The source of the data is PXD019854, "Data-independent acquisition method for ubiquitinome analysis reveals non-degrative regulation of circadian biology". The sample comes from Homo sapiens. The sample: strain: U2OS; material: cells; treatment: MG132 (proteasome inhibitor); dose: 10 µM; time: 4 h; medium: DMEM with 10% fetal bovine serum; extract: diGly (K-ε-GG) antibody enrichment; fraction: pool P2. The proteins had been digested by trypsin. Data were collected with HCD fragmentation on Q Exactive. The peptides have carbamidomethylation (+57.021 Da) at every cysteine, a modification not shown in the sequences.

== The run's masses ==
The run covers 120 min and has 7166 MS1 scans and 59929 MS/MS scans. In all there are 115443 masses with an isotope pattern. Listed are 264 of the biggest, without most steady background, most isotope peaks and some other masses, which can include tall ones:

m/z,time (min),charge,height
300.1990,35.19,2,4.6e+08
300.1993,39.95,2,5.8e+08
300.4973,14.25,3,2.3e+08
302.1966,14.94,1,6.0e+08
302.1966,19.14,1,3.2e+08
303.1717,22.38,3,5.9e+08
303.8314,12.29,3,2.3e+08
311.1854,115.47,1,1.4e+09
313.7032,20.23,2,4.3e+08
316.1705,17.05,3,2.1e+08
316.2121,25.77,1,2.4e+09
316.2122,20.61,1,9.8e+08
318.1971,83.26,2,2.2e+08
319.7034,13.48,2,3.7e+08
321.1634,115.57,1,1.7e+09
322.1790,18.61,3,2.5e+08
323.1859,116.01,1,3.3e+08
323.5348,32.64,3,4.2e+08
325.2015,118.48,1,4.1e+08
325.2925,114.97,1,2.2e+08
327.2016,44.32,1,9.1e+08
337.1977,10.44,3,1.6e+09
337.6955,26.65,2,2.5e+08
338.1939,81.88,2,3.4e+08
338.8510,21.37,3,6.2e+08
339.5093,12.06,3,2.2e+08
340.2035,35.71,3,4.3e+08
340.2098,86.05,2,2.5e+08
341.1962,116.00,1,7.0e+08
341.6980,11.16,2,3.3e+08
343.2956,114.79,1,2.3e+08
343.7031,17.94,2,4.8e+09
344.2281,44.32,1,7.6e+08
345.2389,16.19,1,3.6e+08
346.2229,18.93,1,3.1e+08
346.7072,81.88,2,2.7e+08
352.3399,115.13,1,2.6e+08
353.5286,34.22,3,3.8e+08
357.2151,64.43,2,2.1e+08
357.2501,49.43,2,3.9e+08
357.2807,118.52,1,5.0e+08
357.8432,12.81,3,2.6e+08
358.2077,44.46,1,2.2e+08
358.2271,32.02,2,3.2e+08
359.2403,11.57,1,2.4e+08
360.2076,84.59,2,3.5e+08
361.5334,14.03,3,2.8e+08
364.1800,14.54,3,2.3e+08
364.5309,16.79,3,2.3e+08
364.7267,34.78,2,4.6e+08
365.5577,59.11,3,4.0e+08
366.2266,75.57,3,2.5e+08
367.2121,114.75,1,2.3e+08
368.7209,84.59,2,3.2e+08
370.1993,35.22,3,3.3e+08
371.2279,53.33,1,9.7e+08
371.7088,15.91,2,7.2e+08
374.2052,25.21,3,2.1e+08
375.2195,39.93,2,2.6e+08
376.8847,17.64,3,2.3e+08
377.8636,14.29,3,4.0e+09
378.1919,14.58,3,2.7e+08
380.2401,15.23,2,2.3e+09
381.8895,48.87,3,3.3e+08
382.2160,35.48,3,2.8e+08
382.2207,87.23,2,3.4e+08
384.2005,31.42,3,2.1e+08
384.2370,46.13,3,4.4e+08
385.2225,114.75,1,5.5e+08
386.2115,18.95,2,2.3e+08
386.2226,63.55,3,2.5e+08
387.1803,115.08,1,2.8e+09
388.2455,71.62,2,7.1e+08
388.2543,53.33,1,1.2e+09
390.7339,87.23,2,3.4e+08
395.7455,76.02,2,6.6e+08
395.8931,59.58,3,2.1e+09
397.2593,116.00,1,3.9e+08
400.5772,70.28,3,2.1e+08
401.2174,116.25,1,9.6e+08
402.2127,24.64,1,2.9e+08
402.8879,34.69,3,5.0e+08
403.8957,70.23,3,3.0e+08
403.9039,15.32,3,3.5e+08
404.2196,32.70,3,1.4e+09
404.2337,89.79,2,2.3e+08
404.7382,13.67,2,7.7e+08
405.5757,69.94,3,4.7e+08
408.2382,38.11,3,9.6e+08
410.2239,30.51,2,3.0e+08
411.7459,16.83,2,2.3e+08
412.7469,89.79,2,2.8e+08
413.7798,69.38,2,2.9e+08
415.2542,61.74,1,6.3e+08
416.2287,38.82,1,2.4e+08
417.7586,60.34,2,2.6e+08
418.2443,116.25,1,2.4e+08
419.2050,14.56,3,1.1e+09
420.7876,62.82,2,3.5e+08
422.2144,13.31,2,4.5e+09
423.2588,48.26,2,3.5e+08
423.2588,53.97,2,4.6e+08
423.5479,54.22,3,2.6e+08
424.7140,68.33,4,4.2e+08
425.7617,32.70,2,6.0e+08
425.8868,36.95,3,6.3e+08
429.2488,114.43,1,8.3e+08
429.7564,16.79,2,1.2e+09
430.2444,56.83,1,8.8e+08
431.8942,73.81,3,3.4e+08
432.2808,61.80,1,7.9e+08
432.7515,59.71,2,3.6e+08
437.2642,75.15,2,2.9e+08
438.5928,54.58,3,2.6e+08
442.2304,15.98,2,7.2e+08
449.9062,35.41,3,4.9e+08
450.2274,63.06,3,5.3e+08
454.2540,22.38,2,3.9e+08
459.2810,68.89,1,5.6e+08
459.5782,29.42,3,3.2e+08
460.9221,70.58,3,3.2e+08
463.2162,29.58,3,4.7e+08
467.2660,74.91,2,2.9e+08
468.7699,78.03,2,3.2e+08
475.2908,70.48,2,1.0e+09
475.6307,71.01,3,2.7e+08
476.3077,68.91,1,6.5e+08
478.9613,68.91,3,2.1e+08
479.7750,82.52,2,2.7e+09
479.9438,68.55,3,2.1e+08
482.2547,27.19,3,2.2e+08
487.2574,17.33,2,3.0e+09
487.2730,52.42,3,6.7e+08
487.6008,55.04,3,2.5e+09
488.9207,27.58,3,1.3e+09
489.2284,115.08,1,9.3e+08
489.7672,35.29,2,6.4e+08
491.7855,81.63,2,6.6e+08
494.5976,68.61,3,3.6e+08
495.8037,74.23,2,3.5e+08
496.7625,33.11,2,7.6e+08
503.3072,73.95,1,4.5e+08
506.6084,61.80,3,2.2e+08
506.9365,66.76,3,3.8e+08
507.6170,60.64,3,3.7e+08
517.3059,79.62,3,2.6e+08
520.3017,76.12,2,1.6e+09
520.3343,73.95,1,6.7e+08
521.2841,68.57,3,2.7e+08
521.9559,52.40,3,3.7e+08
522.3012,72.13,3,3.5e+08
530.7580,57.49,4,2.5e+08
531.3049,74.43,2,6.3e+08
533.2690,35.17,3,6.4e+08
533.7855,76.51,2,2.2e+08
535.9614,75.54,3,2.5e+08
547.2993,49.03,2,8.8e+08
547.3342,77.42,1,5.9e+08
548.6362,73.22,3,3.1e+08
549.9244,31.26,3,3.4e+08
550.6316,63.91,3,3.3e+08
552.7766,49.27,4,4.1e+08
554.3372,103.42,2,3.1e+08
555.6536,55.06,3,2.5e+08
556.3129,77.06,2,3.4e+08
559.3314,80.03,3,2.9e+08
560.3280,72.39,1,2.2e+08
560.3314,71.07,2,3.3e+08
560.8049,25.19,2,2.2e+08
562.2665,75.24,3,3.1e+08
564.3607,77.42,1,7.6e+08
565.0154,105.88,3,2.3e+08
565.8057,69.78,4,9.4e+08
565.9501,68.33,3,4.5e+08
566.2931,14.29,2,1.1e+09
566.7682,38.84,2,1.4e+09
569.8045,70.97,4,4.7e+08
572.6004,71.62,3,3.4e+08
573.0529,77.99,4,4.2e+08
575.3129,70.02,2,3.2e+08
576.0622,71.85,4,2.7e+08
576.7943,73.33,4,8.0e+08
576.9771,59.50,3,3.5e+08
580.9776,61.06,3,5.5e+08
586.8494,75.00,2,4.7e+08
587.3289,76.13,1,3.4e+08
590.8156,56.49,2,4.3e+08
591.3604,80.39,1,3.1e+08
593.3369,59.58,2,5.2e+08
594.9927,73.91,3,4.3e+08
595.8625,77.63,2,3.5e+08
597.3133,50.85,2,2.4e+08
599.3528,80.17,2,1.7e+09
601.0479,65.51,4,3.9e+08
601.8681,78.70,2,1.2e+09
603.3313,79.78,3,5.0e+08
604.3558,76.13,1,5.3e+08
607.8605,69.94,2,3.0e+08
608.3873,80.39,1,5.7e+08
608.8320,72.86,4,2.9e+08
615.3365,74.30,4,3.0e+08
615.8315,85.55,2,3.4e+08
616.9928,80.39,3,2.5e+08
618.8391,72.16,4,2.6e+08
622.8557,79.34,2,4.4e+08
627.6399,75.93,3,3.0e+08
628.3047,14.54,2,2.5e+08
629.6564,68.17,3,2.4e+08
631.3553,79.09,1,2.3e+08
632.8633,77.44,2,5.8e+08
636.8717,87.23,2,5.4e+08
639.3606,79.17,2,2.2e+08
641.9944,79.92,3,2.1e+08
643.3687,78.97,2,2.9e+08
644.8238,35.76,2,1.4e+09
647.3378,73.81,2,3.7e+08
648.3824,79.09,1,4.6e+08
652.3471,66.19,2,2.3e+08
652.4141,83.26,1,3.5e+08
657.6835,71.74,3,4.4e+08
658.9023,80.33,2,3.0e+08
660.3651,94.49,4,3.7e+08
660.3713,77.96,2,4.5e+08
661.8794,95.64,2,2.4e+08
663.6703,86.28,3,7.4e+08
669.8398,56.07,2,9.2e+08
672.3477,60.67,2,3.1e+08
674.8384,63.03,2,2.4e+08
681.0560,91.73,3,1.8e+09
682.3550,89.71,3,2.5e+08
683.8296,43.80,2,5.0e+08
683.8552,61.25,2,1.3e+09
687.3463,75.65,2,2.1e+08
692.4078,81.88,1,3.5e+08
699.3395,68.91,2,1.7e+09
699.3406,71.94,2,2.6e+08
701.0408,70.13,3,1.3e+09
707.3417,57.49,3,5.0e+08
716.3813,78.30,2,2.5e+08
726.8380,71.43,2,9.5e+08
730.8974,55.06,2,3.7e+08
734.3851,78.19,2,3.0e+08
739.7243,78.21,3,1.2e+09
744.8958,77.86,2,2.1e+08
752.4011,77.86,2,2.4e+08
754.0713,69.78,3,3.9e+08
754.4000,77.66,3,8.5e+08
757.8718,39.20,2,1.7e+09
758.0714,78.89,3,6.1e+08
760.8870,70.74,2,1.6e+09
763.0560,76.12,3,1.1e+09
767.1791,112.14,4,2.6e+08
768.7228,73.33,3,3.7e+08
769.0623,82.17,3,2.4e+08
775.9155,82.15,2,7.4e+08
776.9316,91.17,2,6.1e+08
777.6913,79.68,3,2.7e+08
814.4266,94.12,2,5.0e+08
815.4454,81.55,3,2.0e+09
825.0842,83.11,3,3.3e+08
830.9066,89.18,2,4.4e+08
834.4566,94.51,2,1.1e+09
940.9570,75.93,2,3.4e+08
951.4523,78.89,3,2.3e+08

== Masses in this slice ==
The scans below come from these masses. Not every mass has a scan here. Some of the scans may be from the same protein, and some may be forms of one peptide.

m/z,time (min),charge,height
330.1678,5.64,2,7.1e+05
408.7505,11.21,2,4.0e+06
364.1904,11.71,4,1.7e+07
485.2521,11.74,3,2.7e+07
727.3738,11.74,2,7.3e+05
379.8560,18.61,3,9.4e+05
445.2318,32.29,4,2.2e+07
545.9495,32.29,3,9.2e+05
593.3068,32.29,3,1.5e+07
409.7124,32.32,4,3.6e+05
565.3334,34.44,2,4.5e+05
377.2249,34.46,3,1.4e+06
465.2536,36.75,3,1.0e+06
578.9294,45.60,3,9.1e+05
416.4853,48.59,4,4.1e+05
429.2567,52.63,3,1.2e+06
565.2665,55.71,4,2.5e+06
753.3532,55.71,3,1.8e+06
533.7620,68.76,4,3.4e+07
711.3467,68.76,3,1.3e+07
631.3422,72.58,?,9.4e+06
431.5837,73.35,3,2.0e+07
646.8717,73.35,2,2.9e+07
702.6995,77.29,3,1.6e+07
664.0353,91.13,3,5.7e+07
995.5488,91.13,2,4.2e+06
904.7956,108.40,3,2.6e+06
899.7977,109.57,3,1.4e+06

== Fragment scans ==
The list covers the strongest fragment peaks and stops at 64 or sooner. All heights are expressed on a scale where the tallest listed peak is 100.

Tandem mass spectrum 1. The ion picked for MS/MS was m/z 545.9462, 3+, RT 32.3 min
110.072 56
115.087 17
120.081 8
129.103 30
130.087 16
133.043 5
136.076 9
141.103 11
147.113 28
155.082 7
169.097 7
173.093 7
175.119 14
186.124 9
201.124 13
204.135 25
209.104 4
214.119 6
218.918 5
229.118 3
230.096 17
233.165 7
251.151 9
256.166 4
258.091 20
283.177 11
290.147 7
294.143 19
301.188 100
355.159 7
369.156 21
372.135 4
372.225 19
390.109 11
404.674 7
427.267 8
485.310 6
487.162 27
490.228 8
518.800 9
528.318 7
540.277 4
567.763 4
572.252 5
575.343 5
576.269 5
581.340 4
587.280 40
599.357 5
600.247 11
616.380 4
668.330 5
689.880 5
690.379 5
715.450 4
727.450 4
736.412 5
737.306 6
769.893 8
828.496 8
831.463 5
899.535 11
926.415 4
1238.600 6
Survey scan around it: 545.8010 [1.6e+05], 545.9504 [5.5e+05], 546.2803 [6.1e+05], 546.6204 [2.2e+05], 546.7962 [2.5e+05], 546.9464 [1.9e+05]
Identified fragments: 110.072 H immonium; 129.103 y1-H2O+; 130.087 y1-NH3+; 133.043 C(cam) immonium; 141.103 internal AP-CO; 147.113 y1+; 155.082 internal PG; 169.097 internal AP; 173.093 internal AT; 186.124 y2-H2O+; 201.124 internal DL-CO; 204.135 y2+; 209.104 internal HA; 229.118 internal DL; 230.096 a2+; 251.151 internal LH; 258.091 b2+; 283.177 y3-H2O+; 301.188 y3+; 369.156 b6++; 372.135 b3+; 372.225 y4+; 390.109 internal CND; 404.674 b7++; 427.267 internal K[+114.0429]LA; 485.310 y5+; 487.162 b4+; 518.800 y9++; 528.318 internal ATK[+114.0429]L; 540.277 parent-NH3+++; 572.252 a5+; 575.343 y10++; 576.269 b9++; 600.247 b5+; 668.330 b11++; 689.880 y12++; 690.379 y12++ iso1; 727.450 y6+; 737.306 b6+; 769.893 y13++; 828.496 y7+; 899.535 y8+
Candidates, best first:
  PCNDLHATK[+114.0429]LAPGK [0.99]

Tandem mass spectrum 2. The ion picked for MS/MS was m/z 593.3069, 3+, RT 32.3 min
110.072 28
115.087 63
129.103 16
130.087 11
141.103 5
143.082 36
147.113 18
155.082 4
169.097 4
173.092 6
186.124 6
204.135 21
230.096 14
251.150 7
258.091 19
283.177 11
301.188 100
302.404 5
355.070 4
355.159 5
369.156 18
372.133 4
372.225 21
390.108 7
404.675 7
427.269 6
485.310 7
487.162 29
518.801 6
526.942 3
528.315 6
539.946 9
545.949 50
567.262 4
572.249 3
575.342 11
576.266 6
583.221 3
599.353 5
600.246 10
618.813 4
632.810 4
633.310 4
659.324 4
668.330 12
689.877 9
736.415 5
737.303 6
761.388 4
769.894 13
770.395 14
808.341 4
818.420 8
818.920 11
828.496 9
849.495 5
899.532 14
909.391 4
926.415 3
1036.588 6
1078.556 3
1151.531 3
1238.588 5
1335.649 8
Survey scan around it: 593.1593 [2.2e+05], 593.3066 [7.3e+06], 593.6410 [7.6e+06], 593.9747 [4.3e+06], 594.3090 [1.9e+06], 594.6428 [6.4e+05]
Against scan 1, this peptide measures about 142.08 Da heavier. The two peak together, so the shorter may have broken off the longer in the ion source. Recurring here: that scan's y4+, y5+, y7+, y8+, y9++, y10++, y12++ and y13++.
Identified fragments: 110.072 H immonium; 115.087 a2+; 129.103 y1-H2O+; 130.087 y1-NH3+; 141.103 internal AP-CO; 143.082 b2+; 147.113 y1+; 155.082 internal PG; 169.097 internal AP; 173.092 internal AT; 186.124 y2-H2O+; 204.135 y2+; 230.096 internal PC-CO; 251.150 internal LH; 258.091 internal PC; 283.177 y3-H2O+; 301.188 y3+; 372.133 internal PCN; 372.225 y4+; 390.108 internal CND; 427.269 internal K[+114.0429]LA; 485.310 y5+; 487.162 internal PCND; 518.801 y9++; 528.315 internal ATK[+114.0429]L; 545.949 y14+++; 575.342 y10++; 600.246 internal PCNDL; 689.877 y12++; 737.303 internal PCNDLH; 769.894 y13++; 770.395 y13++ iso1; 818.420 y14++; 818.920 y14++ iso1; 828.496 y7+; 899.532 y8+; 1036.588 y9+
Candidates, best first:
  AAPCNDLHATK[+114.0429]LAPGK [0.99]

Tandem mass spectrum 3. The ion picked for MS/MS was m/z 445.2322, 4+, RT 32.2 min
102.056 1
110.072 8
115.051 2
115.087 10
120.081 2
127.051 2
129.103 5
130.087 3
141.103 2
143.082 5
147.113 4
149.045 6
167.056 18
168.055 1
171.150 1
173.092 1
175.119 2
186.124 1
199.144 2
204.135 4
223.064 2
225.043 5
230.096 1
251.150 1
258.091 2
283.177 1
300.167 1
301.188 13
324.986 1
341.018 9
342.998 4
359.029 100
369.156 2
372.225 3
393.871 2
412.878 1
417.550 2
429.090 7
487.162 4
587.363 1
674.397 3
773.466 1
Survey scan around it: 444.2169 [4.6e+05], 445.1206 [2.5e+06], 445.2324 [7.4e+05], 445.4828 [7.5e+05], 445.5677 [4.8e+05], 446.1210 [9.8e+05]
Same neutral mass as scan 2, at another charge and at about the same time. Recurring here: scan 2's b2+, y1+, y2+, y3+ and y4+.
Identified fragments: 110.072 H immonium; 115.087 a2+; 129.103 y1-H2O+; 130.087 y1-NH3+; 143.082 b2+; 147.113 y1+; 186.124 y2-H2O+; 204.135 y2+; 283.177 y3-H2O+; 301.188 y3+; 372.225 y4+; 487.162 internal PCND
Candidates, best first:
  AAPCNDLHATK[+114.0429]LAPGK [0.90]

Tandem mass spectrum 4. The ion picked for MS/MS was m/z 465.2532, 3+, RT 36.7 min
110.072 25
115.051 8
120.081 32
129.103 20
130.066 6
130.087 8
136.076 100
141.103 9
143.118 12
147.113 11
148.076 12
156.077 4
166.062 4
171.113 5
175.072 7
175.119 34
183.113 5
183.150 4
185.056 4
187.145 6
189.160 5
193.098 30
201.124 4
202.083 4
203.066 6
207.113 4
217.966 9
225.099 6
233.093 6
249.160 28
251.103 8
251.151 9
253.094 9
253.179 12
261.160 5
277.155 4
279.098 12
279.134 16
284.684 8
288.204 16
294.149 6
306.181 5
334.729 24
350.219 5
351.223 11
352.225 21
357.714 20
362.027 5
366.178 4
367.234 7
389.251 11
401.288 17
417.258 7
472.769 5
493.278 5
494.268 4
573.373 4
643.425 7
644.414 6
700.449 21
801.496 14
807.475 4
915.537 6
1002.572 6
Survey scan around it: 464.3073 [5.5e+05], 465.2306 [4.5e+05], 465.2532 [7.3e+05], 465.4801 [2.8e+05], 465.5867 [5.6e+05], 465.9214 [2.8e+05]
Identified fragments: 136.076 Y immonium; 175.119 y1+; 249.160 a2+; 277.155 b2+; 288.204 y2+; 401.288 y3+; 493.278 y8-NH3++; 643.425 y4+; 700.449 y5+; 801.496 y6+; 915.537 y7+; 1002.572 y8+
Candidates, best first:
  IYDSNTGK[+114.0429]LIR [0.99]

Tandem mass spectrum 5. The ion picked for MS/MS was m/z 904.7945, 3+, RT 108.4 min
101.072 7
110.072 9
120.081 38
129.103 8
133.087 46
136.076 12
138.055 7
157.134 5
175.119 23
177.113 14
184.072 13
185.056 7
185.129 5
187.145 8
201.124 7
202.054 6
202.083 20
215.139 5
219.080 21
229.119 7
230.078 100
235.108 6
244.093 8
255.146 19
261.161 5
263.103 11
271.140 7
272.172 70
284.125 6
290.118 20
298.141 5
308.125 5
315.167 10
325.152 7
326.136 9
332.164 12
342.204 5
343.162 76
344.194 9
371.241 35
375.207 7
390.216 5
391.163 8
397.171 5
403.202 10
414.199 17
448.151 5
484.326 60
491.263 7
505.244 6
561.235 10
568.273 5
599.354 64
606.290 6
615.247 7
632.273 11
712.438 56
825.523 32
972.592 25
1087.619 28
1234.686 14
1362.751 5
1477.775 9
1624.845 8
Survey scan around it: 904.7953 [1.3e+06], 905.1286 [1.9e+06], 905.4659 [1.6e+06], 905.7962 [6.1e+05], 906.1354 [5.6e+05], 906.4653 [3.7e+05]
Identified fragments: 101.072 Q immonium; 120.081 F immonium; 157.134 internal IA-CO; 175.119 y1+; 185.129 internal IA; 187.145 internal IT-CO; 201.124 internal DI-CO; 202.083 a2+; 215.139 internal IT; 219.080 internal AM[+15.9949]; 229.119 internal DI; 230.078 b2+; 235.108 internal FD-CO; 244.093 internal DQ; 255.146 y2-NH3+; 261.161 internal FL; 263.103 internal FD; 272.172 y2+; 290.118 internal AM[+15.9949]A; 315.167 a3+; 325.152 b3-H2O+; 326.136 b3-NH3+; 332.164 internal IAM[+15.9949]; 342.204 internal LID; 343.162 b3+; 344.194 internal TK[+114.0429]; 371.241 y3+; 390.216 internal K[+114.0429]F; 391.163 internal FDQ; 397.171 b4-NH3+; 403.202 internal IAM[+15.9949]A; 414.199 b4+; 484.326 y4+; 491.263 internal TK[+114.0429]F; 505.244 internal K[+114.0429]FD; 561.235 b5+; 568.273 b6-CH4SO+; 599.354 y5+; 606.290 internal TK[+114.0429]FD; 615.247 b6-NH3+; 632.273 b6+; 712.438 y6+; 825.523 y7+; 972.592 y8+; 1087.619 y9+; 1234.686 y10+; 1362.751 y11+; 1477.775 y12+; 1624.845 y13+
Candidates, best first:
  NDIAM[+15.9949]AITK[+114.0429]FDQFDFLIDIVPR [0.99]

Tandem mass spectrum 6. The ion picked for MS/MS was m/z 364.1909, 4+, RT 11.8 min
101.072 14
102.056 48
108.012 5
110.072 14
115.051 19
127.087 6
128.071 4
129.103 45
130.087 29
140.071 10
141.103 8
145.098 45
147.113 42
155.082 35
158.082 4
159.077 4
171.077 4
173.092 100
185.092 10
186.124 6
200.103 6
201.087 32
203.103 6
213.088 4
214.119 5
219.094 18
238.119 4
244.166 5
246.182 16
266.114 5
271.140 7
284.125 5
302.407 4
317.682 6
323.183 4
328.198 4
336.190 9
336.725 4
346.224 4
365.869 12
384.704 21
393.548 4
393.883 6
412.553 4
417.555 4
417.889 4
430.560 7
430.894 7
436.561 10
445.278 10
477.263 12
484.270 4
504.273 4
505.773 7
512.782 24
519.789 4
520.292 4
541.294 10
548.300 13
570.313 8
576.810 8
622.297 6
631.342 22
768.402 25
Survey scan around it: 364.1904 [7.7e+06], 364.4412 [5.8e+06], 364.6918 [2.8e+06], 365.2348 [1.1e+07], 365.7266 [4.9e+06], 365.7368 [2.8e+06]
Identified fragments: 101.072 Q immonium; 102.056 E immonium; 110.072 H immonium; 129.103 y1-H2O+; 130.087 y1-NH3+; 147.113 y1+; 173.092 a2+; 200.103 internal AQ; 201.087 b2+; 246.182 y2+; 284.125 b3-H2O+; 384.704 y7++; 445.278 y4+; 505.773 y8++; 541.294 y9++; 576.810 y10++; 631.342 y6+; 768.402 y7+
Candidates, best first:
  AETAAK[+114.0429]HGEAQVK [0.99]

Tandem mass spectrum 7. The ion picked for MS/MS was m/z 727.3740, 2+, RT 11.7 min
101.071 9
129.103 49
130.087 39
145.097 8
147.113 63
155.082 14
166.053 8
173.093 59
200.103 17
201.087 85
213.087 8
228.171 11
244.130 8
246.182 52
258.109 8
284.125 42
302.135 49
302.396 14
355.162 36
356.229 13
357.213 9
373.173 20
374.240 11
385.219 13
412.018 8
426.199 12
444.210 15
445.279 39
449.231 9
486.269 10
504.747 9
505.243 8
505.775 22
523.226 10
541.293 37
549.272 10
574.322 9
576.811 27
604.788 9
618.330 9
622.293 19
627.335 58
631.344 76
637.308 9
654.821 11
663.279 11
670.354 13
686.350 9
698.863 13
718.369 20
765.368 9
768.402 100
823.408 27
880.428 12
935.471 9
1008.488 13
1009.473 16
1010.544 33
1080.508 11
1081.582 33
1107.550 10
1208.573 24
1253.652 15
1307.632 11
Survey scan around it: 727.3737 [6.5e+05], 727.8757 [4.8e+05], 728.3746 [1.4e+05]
The same neutral mass as scan 6, at another charge and at about the same time. Recurring here: that scan's y1+, y2+, y4+, y6+, y7+, y8++, y9++ and y10++.
Identified fragments: 101.071 Q immonium; 129.103 y1-H2O+; 130.087 y1-NH3+; 147.113 y1+; 173.093 a2+; 200.103 internal AQ; 201.087 b2+; 228.171 y2-H2O+; 244.130 internal TAA; 246.182 y2+; 258.109 internal GEA; 284.125 b3-H2O+; 302.135 b3+; 355.162 b4-H2O+; 356.229 y3-H2O+; 357.213 y3-NH3+; 373.173 b4+; 374.240 y3+; 385.219 internal AAK[+114.0429]; 426.199 b5-H2O+; 444.210 b5+; 445.279 y4+; 486.269 internal TAAK[+114.0429]; 505.243 b9++; 505.775 y8++; 541.293 y9++; 574.322 y5+; 576.811 y10++; 604.788 b11++; 618.330 y11-H2O++; 627.335 y11++; 631.344 y6+; 686.350 b6+; 718.369 parent-H2O++; 768.402 y7+; 823.408 b7+; 880.428 b8+; 1009.473 b9+; 1010.544 y8+; 1080.508 b10+; 1081.582 y9+; 1208.573 b11+; 1253.652 y11+; 1307.632 b12+
Candidates, best first:
  AETAAK[+114.0429]HGEAQVK [0.99]

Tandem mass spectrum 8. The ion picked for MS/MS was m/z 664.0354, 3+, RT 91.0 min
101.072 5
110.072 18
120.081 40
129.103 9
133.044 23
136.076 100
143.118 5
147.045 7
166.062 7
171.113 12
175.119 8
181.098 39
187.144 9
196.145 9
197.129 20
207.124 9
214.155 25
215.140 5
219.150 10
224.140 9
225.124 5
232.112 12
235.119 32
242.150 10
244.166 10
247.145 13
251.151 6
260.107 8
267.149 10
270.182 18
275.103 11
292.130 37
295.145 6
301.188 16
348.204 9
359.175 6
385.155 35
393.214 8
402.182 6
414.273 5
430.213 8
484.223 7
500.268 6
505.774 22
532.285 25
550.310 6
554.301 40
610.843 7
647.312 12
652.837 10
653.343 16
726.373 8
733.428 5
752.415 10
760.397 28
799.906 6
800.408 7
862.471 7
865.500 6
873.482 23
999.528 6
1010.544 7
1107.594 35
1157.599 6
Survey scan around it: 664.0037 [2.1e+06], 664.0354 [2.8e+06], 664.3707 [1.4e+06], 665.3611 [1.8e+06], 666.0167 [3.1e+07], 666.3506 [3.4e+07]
Identified fragments: 101.072 a1+; 110.072 H immonium; 133.044 C(cam) immonium; 175.119 y1+; 214.155 a2+; 224.140 b2-H2O+; 225.124 b2-NH3+; 242.150 b2+; 270.182 internal VVA; 348.204 internal LPH; 359.175 internal CVV; 385.155 b3-NH3+; 402.182 b3+; 430.213 internal CVVA; 484.223 b4-NH3+; 505.774 y10++; 532.285 y6+; 550.310 b10-H2O++; 554.301 y11++; 610.843 y12++; 647.312 y7+; 653.343 b6-H2O+; 752.415 b7-H2O+; 760.397 y8+; 865.500 b8-H2O+; 873.482 y9+; 1010.544 y10+; 1107.594 y11+
Candidates, best first:
  QLCVVAVLPHILDTGAAGR [0.99]

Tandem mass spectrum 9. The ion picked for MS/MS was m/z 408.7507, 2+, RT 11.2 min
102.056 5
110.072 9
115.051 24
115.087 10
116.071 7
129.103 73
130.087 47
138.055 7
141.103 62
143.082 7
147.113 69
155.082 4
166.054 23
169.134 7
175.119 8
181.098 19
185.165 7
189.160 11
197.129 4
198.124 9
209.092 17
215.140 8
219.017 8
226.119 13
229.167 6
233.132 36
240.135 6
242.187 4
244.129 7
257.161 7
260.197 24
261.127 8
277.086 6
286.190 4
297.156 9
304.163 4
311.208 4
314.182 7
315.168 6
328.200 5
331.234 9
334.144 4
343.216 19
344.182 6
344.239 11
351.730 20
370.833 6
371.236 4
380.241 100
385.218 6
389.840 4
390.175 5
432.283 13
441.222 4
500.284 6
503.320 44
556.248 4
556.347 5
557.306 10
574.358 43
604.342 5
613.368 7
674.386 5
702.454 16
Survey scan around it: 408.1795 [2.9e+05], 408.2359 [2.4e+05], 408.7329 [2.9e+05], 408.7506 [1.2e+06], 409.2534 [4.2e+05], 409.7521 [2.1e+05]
Identified fragments: 129.103 y1-H2O+; 130.087 y1-NH3+; 147.113 y1+; 226.119 internal AAT-H2O; 242.187 y2-H2O+; 244.129 internal AAT; 260.197 y2+; 286.190 a2+; 297.156 b2-NH3+; 314.182 b2+; 315.168 internal AATA; 331.234 y3+; 385.218 b3+; 432.283 y4+; 503.320 y5+; 556.347 y6-H2O+; 557.306 b5+; 574.358 y6+
Candidates, best first:
  K[+114.0429]AATALK [0.98]

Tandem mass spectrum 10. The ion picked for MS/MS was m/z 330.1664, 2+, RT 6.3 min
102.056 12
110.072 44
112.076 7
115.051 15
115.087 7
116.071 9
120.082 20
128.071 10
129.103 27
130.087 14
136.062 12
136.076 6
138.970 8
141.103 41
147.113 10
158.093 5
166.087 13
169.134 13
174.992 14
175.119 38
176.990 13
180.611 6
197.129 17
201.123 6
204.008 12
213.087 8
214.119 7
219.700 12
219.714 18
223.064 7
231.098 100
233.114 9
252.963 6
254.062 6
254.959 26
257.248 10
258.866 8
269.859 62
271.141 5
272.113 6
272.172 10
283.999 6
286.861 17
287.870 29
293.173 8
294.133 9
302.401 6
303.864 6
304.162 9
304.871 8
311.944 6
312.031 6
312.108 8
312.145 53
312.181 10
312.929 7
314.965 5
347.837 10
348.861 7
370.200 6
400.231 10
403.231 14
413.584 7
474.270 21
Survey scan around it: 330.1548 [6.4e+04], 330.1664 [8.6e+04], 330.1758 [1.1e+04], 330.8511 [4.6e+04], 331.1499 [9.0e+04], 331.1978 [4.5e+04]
Identified fragments: none made
Candidates, best first: no confident match

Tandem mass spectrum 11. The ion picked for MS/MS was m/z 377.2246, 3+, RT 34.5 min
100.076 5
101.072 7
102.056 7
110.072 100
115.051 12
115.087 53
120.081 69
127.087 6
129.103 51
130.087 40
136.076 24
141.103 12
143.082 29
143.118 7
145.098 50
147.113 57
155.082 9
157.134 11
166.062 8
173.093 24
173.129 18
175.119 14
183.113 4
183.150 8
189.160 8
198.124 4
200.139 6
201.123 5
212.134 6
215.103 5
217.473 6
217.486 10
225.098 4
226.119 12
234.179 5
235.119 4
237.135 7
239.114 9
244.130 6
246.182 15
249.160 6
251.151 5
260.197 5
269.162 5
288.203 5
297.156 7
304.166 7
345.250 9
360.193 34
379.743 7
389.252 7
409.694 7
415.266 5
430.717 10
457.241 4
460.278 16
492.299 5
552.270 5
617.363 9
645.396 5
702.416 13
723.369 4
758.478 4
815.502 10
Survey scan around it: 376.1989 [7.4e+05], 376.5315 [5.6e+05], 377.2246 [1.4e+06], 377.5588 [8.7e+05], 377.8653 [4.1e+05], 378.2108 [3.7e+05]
Identified fragments: 115.087 a2+; 129.103 y1-H2O+; 130.087 y1-NH3+; 143.082 b2+; 147.113 y1+; 173.129 y3++; 226.119 b3-H2O+; 244.130 b3+; 246.182 y2+; 297.156 b4-H2O+; 345.250 y3+; 457.241 internal K[+114.0429]DV; 460.278 y4+; 702.416 y5+; 815.502 y6+
Candidates, best first:
  AATALK[+114.0429]DVVK [0.99]

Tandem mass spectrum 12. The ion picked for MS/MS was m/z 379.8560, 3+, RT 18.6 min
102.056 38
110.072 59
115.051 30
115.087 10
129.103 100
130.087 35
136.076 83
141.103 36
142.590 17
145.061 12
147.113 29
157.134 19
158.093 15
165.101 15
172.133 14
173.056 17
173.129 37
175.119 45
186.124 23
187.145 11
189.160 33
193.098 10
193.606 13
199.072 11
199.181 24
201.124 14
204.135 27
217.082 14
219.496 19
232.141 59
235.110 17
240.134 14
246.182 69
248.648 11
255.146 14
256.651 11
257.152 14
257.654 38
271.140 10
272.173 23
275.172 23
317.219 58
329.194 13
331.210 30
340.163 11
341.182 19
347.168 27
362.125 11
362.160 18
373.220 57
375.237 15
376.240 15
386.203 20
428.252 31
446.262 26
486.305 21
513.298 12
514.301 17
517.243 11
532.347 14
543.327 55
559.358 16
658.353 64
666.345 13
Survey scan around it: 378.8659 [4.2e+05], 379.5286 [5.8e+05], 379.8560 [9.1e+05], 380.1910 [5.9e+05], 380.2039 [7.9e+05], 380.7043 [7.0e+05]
Identified fragments: none made
Candidates, best first: no reliable match

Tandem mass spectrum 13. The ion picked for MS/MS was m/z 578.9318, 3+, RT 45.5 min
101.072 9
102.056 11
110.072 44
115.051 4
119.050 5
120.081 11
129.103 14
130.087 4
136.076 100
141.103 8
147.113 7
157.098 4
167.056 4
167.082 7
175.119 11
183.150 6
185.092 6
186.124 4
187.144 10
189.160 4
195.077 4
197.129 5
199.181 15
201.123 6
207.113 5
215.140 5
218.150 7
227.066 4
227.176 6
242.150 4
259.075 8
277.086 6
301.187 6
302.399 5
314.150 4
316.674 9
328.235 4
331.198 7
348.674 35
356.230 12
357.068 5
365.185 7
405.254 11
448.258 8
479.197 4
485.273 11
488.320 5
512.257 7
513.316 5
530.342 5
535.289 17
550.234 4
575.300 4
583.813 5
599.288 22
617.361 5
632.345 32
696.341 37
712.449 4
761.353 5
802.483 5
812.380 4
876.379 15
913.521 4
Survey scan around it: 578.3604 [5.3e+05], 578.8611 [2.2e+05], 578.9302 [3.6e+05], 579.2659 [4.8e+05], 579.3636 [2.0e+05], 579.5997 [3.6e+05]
Identified fragments: 102.056 E immonium; 120.081 F immonium; 129.103 y1-H2O+; 130.087 y1-NH3+; 136.076 Y immonium; 147.113 y1+; 157.098 internal PS-CO; 167.082 internal PS-H2O; 185.092 internal PS; 201.123 y2-NH3+; 218.150 y2+; 259.075 internal EM[+15.9949]-H2O; 277.086 internal EM[+15.9949]; 301.187 y3-CH4SO+; 316.674 y6-CH4SO++; 328.235 a2+; 348.674 y6++; 356.230 b2+; 365.185 y3+; 448.258 y4-CH4SO+; 479.197 internal PSFM[+15.9949]; 485.273 b3+; 512.257 y4+; 535.289 y5-CH4SO+; 550.234 internal PSFM[+15.9949]A; 599.288 y5+; 632.345 y6-CH4SO+; 696.341 y6+; 761.353 b5+; 812.380 b6-CH4SO+; 876.379 b6+
Candidates, best first:
  K[+114.0429]LEM[+15.9949]EDYPSFM[+15.9949]AK [0.99]

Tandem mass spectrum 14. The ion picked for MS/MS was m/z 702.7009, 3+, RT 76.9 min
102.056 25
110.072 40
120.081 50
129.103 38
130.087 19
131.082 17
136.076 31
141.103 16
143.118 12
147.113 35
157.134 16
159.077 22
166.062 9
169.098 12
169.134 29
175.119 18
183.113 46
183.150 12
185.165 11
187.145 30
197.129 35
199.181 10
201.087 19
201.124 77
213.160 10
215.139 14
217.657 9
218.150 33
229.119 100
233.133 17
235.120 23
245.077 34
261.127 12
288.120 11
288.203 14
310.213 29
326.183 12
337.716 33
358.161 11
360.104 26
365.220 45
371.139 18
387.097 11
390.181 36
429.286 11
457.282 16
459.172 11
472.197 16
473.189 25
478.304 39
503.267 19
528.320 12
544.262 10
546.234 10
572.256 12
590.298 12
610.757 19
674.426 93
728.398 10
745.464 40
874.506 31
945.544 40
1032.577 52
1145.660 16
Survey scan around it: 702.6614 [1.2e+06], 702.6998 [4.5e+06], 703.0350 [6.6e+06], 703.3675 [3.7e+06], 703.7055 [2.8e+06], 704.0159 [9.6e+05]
Identified fragments: 102.056 E immonium; 120.081 F immonium; 129.103 y1-H2O+; 130.087 y1-NH3+; 131.082 internal SA-CO; 141.103 internal AP-CO; 147.113 y1+; 159.077 internal SA; 169.098 internal AP; 169.134 internal PV-CO; 183.113 y3++; 185.165 internal VL-CO; 197.129 internal PV; 201.087 internal AE; 201.124 a2+; 213.160 internal VL; 218.150 y2+; 229.119 b2+; 233.133 internal M[+15.9949]I-CO; 245.077 internal DE; 261.127 internal M[+15.9949]I; 288.120 internal SAE; 310.213 internal PVL; 337.716 y6++; 358.161 b3+; 360.104 internal DED; 365.220 y3+; 390.181 internal K[+114.0429]M[+15.9949]; 457.282 internal PVLF; 459.172 internal DEDV; 473.189 b4+; 478.304 y4+; 503.267 internal K[+114.0429]M[+15.9949]I; 528.320 internal PVLFA; 544.262 a5+; 572.256 b5+; 590.298 internal K[+114.0429]M[+15.9949]IS; 674.426 y6+; 745.464 y7+; 874.506 y8+; 945.544 y9+; 1032.577 y10+; 1145.660 y11+
Candidates, best first:
  LDEDVK[+114.0429]M[+15.9949]ISAEAPVLFAK [0.99]

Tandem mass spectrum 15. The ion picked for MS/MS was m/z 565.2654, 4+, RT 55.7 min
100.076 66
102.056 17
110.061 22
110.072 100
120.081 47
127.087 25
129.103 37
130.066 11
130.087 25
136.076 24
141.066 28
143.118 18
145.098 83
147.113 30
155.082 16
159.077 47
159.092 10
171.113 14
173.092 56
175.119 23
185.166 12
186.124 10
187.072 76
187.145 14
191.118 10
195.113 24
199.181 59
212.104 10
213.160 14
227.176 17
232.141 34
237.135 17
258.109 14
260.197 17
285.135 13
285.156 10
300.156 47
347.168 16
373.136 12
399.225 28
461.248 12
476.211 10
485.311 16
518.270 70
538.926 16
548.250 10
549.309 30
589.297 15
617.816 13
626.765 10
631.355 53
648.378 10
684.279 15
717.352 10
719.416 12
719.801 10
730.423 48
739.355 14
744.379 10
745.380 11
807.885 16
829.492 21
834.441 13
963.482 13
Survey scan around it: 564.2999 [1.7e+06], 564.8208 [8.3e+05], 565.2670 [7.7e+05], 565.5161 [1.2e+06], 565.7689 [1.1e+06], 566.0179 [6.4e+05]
Identified fragments: 102.056 E immonium; 110.072 H immonium; 120.081 F immonium; 129.103 y1-H2O+; 130.087 y1-NH3+; 145.098 a2+; 147.113 y1+; 155.082 b2-H2O+; 173.092 b2+; 212.104 b3-H2O+; 258.109 internal GEA; 260.197 y2+; 373.136 internal GEAD; 461.248 y4-NH3+; 485.311 y5-CH4SO+; 538.926 y14+++; 549.309 y5+; 631.355 y6-NH3+; 648.378 y6+; 719.416 y7+; 739.355 y13++; 807.885 y14++; 834.441 y8+; 963.482 y9+
Candidates, best first:
  ATGEADVHFETHEDAVAAM[+15.9949]LK [0.99]
Likely interfering peptide: GEIVVIGATNR, charge 2, m/z 564.82; its peaks: 175.119 y1+; 187.072 b2+; 300.156 b3+; 399.225 b4+; 518.270 y5+; 730.423 y7+; 829.492 y8+

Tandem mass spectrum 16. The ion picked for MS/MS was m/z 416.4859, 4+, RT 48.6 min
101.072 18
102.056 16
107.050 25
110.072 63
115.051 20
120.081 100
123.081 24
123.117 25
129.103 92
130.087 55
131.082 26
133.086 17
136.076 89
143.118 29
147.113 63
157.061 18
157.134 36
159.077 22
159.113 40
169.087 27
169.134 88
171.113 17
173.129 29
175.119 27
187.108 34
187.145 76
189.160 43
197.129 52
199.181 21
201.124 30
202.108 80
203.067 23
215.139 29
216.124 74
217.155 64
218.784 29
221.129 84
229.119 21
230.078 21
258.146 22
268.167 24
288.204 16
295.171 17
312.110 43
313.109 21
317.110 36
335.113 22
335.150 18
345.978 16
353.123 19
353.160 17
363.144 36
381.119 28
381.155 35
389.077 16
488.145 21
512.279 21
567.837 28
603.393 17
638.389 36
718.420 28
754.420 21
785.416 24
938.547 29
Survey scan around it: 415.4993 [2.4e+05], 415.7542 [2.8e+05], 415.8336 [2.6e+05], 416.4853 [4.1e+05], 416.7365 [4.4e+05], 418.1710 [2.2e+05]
Identified fragments: 102.056 E immonium; 110.072 H immonium; 129.103 y1-H2O+; 130.087 y1-NH3+; 147.113 y1+; 159.113 a2+; 187.108 b2+; 258.146 y2-H2O+; 512.279 y4+; 567.837 y9++; 754.420 y5+; 938.547 y7+
Candidates, best first:
  VSDNLPVAIK[+114.0429]HVEK [0.90]

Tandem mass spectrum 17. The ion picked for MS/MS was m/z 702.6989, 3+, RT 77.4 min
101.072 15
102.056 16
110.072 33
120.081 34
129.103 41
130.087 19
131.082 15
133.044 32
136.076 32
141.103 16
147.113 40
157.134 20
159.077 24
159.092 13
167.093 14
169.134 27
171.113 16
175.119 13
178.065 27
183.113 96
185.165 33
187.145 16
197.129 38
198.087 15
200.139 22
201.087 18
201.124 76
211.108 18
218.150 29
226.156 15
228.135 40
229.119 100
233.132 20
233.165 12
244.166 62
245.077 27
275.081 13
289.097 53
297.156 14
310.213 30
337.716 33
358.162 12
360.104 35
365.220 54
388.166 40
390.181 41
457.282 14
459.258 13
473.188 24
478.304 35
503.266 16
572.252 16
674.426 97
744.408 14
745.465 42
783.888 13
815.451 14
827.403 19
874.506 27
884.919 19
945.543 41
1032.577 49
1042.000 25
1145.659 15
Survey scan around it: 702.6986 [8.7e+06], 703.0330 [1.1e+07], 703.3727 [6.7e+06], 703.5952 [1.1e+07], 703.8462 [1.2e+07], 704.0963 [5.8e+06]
Same precursor as scan 14. Shared peaks include scan 14's y4+, y6+, y6++, y7+, y8+, y9+, y10+ and y11+.
Identified fragments: 102.056 E immonium; 120.081 F immonium; 129.103 y1-H2O+; 130.087 y1-NH3+; 131.082 internal SA-CO; 147.113 y1+; 159.077 internal SA; 169.134 internal PV-CO; 183.113 y3++; 197.129 internal PV; 200.139 y2-H2O+; 201.087 internal AE; 201.124 a2+; 211.108 b2-H2O+; 218.150 y2+; 229.119 b2+; 245.077 internal DE; 310.213 internal PVL; 337.716 y6++; 358.162 b3+; 360.104 internal DED; 365.220 y3+; 390.181 internal K[+114.0429]M[+15.9949]; 457.282 internal PVLF; 473.188 b4+; 478.304 y4+; 503.266 internal K[+114.0429]M[+15.9949]I; 572.252 b5+; 674.426 y6+; 745.465 y7+; 874.506 y8+; 945.543 y9+; 1032.577 y10+; 1145.659 y11+
Candidates, best first:
  LDEDVK[+114.0429]M[+15.9949]ISAEAPVLFAK [0.99]

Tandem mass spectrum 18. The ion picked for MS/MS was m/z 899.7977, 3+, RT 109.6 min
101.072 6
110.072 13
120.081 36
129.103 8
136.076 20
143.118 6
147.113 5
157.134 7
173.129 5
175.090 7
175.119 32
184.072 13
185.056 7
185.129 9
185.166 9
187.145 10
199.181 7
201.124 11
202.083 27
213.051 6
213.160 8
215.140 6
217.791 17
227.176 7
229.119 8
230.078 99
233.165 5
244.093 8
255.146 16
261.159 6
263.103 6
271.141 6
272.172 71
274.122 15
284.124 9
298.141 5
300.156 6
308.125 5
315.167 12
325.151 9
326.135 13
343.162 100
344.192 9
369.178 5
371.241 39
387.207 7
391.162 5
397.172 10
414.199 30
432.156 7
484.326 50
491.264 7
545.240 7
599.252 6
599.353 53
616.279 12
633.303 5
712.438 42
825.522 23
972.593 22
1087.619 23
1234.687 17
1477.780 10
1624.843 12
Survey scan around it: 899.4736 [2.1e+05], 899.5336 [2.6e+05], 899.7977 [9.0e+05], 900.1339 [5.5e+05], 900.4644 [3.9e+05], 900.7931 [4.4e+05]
Identified fragments: 101.072 Q immonium; 120.081 F immonium; 157.134 internal IA-CO; 175.119 y1+; 185.129 internal IA; 185.166 internal IV-CO; 187.145 internal IT-CO; 199.181 internal LI-CO; 201.124 internal DI-CO; 202.083 a2+; 213.051 b2-NH3+; 213.160 internal IV; 215.140 internal IT; 227.176 internal LI; 229.119 internal DI; 230.078 b2+; 233.165 internal FL-CO; 244.093 internal DQ; 255.146 y2-NH3+; 261.159 internal FL; 263.103 internal FD; 272.172 y2+; 274.122 internal AMA; 300.156 internal DIA; 315.167 a3+; 325.151 b3-H2O+; 326.135 b3-NH3+; 343.162 b3+; 344.192 internal TK[+114.0429]; 371.241 y3+; 387.207 internal IAMA; 391.162 internal FDQ; 397.172 b4-NH3+; 414.199 b4+; 484.326 y4+; 491.264 internal TK[+114.0429]F; 545.240 b5+; 599.252 b6-NH3+; 599.353 y5+; 616.279 b6+; 633.303 internal K[+114.0429]FDQ; 712.438 y6+; 825.522 y7+; 972.593 y8+; 1087.619 y9+; 1234.687 y10+; 1477.780 y12+; 1624.843 y13+
Candidates, best first:
  NDIAMAITK[+114.0429]FDQFDFLIDIVPR at M+1 [0.99]

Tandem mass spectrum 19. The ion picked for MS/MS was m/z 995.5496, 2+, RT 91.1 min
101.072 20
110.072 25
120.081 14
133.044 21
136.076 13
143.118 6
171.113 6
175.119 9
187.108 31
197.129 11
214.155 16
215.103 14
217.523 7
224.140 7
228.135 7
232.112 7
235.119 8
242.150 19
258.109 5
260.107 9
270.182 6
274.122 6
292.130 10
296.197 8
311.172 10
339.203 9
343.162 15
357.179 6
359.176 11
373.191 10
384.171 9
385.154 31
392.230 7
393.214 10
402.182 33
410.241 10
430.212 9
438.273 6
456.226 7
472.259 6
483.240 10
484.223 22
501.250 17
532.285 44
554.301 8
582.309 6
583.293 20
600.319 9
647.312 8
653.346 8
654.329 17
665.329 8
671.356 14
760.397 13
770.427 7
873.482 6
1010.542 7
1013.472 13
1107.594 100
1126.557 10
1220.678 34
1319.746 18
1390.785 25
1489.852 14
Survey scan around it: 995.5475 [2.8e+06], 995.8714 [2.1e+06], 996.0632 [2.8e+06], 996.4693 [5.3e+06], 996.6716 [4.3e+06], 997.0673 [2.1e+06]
The same neutral mass as scan 8, in a different charge state and at about the same time. Shared peaks include that scan's y1+, y6+, y7+, y8+, y9+, y10+, y11+ and y11++.
Identified fragments: 101.072 a1+; 110.072 H immonium; 133.044 C(cam) immonium; 143.118 internal VA-CO; 171.113 internal VA; 175.119 y1+; 214.155 a2+; 224.140 b2-H2O+; 232.112 internal CV-CO; 235.119 internal PH; 242.150 b2+; 260.107 internal CV; 270.182 internal VVA; 274.122 internal LC; 359.176 internal CVV; 373.191 internal LCV; 384.171 b3-H2O+; 385.154 b3-NH3+; 402.182 b3+; 430.212 internal CVVA; 472.259 internal LCVV; 483.240 b4-H2O+; 484.223 b4-NH3+; 501.250 b4+; 532.285 y6+; 554.301 y11++; 582.309 b5-H2O+; 583.293 b5-NH3+; 600.319 b5+; 647.312 y7+; 653.346 b6-H2O+; 654.329 b6-NH3+; 671.356 b6+; 760.397 y8+; 770.427 b7+; 873.482 y9+; 1010.542 y10+; 1107.594 y11+; 1220.678 y12+; 1319.746 y13+; 1390.785 y14+; 1489.852 y15+
Candidates, best first:
  QLCVVAVLPHILDTGAAGR [0.99]

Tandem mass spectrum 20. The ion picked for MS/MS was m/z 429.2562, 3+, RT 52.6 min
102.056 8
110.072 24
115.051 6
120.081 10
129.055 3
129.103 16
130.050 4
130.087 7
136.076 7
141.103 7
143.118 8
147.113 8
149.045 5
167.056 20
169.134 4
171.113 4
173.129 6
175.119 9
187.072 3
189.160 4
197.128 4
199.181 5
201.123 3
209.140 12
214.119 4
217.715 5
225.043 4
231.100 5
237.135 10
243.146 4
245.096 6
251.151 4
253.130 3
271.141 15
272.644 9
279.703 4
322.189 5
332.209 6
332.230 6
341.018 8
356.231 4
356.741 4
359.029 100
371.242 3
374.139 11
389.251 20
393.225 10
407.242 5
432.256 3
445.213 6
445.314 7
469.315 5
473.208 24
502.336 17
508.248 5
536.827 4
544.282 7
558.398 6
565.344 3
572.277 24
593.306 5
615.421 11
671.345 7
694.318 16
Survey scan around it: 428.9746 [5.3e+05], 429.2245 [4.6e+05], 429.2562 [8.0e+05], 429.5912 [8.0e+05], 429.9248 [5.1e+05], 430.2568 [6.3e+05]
Identified fragments: 102.056 E immonium; 129.103 y1-H2O+; 130.087 y1-NH3+; 147.113 y1+; 169.134 a2+; 197.128 b2+; 371.242 y2-H2O+; 374.139 internal PM[+15.9949]E; 389.251 y2+; 445.213 a4+; 469.315 internal LLK[+114.0429]; 473.208 b4+; 502.336 y3+; 544.282 a5+; 572.277 b5+; 615.421 y4+; 671.345 b6+
Candidates, best first:
  VPM[+15.9949]EVVLLK[+114.0429]K [0.99]

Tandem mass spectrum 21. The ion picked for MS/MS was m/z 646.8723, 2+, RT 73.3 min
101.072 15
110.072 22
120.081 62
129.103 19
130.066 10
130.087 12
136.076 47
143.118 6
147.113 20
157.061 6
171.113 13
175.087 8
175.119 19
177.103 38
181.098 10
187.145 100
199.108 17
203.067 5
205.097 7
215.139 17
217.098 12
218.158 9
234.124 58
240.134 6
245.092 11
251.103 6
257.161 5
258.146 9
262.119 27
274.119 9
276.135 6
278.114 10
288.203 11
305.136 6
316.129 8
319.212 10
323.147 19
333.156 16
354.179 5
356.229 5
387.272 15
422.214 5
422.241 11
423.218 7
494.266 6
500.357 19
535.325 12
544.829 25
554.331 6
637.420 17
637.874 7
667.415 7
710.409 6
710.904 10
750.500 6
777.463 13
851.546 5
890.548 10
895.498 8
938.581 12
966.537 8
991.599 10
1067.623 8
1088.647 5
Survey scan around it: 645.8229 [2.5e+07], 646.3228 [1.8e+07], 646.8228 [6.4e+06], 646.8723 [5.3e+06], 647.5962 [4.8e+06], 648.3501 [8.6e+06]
Identified fragments: 101.072 Q immonium; 120.081 F immonium; 129.103 y1-H2O+; 130.087 y1-NH3+; 147.113 y1+; 177.103 a2+; 205.097 b2+; 257.161 y2-H2O+; 258.146 y2-NH3+; 422.241 y3+; 535.325 y4+; 544.829 y8++; 554.331 internal PTIK[+114.0429]; 637.874 parent-H2O++; 667.415 internal PTIK[+114.0429]I; 777.463 y5+; 890.548 y6+; 991.599 y7+; 1088.647 y8+
Candidates, best first:
  GFPTIK[+114.0429]IFQK [0.99]

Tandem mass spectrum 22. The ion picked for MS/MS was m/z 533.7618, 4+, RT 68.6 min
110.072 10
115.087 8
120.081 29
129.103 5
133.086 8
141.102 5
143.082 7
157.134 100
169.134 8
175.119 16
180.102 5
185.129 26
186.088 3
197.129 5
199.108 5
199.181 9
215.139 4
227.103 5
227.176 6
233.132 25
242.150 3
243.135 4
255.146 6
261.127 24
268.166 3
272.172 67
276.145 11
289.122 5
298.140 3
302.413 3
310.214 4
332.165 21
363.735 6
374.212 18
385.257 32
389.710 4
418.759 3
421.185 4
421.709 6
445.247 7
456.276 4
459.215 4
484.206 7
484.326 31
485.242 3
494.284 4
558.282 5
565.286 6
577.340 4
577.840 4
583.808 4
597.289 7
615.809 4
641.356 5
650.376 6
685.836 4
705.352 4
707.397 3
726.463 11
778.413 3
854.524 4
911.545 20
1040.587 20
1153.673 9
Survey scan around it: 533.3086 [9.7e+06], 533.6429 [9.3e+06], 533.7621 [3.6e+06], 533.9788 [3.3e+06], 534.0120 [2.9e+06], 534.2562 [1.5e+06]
Identified fragments: 110.072 H immonium; 120.081 F immonium; 175.119 y1+; 389.710 y6-CH4SO++; 421.709 y6++; 459.215 y3+; 494.284 y4-CH4SO+; 558.282 y4+; 565.286 y9++; 583.808 y10-CH4SO++; 597.289 b6+; 615.809 y10++; 641.356 y5-CH4SO+; 685.836 y12-H2O++; 705.352 y5+; 778.413 y6-CH4SO+
Candidates, best first:
  LPEAADFGTTSSLHFVHM[+15.9949]R [0.90]

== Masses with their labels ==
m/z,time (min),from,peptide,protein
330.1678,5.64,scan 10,unlabelled,-
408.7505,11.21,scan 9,K[+114.0429]AATALK,PDIA6
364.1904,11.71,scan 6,AETAAK[+114.0429]HGEAQVK,PGAM1 (or a close relative)
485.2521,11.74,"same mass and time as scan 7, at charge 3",AETAAK[+114.0429]HGEAQVK,PGAM1 (or a close relative)
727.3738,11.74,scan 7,AETAAK[+114.0429]HGEAQVK,PGAM1 (or a close relative)
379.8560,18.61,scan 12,unlabelled,-
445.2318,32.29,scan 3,AAPCNDLHATK[+114.0429]LAPGK,PIM1
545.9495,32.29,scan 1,PCNDLHATK[+114.0429]LAPGK,PIM1
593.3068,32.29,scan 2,AAPCNDLHATK[+114.0429]LAPGK,PIM1
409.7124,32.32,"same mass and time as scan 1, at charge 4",PCNDLHATK[+114.0429]LAPGK,PIM1
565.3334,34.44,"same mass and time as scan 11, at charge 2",AATALK[+114.0429]DVVK,PDIA6
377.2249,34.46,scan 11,AATALK[+114.0429]DVVK,PDIA6
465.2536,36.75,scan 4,IYDSNTGK[+114.0429]LIR,CTDP1
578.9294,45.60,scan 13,K[+114.0429]LEM[+15.9949]EDYPSFM[+15.9949]AK,AATF
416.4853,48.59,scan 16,VSDNLPVAIK[+114.0429]HVEK,PIM1
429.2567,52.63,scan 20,VPM[+15.9949]EVVLLK[+114.0429]K,PIM1
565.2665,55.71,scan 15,ATGEADVHFETHEDAVAAM[+15.9949]LK,GRSF1
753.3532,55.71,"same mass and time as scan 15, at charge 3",ATGEADVHFETHEDAVAAM[+15.9949]LK,GRSF1
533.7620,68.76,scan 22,LPEAADFGTTSSLHFVHM[+15.9949]R,GRSF1
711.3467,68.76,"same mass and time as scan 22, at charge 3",LPEAADFGTTSSLHFVHM[+15.9949]R,GRSF1
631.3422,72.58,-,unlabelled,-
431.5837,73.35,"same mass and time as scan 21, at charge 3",GFPTIK[+114.0429]IFQK,PDIA6
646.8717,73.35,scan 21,GFPTIK[+114.0429]IFQK,PDIA6
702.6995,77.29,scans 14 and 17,LDEDVK[+114.0429]M[+15.9949]ISAEAPVLFAK,NFYC
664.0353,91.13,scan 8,QLCVVAVLPHILDTGAAGR,PDIA6
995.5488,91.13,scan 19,QLCVVAVLPHILDTGAAGR,PDIA6
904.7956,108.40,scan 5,NDIAM[+15.9949]AITK[+114.0429]FDQFDFLIDIVPR,NFYC
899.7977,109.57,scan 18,NDIAMAITK[+114.0429]FDQFDFLIDIVPR at M+1,NFYC

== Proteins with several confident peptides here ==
- Scans 1, 2, 3, 16 and 20: 4 peptides of Serine/threonine-protein kinase pim-1 (PIM1, P11309). These scans cover residues 14-29, 58-71 and 86-95 of its 313 residues.
- Scans 5, 14, 17 and 18: 2 peptides of Nuclear transcription factor Y subunit gamma (NFYC, Q13952). These scans cover residues 54-71 and 99-120 of its 458 residues.
- Scans 8, 9, 11, 19 and 21: 4 peptides of Protein disulfide-isomerase A6 (PDIA6, Q15084). These scans cover residues 67-77, 236-245 and 295-313 of its 440 residues.
- Scans 15 and 22: 2 peptides of G-rich sequence factor 1 (GRSF1, Q12849). These scans cover residues 388-406 and 439-459 of its 480 residues.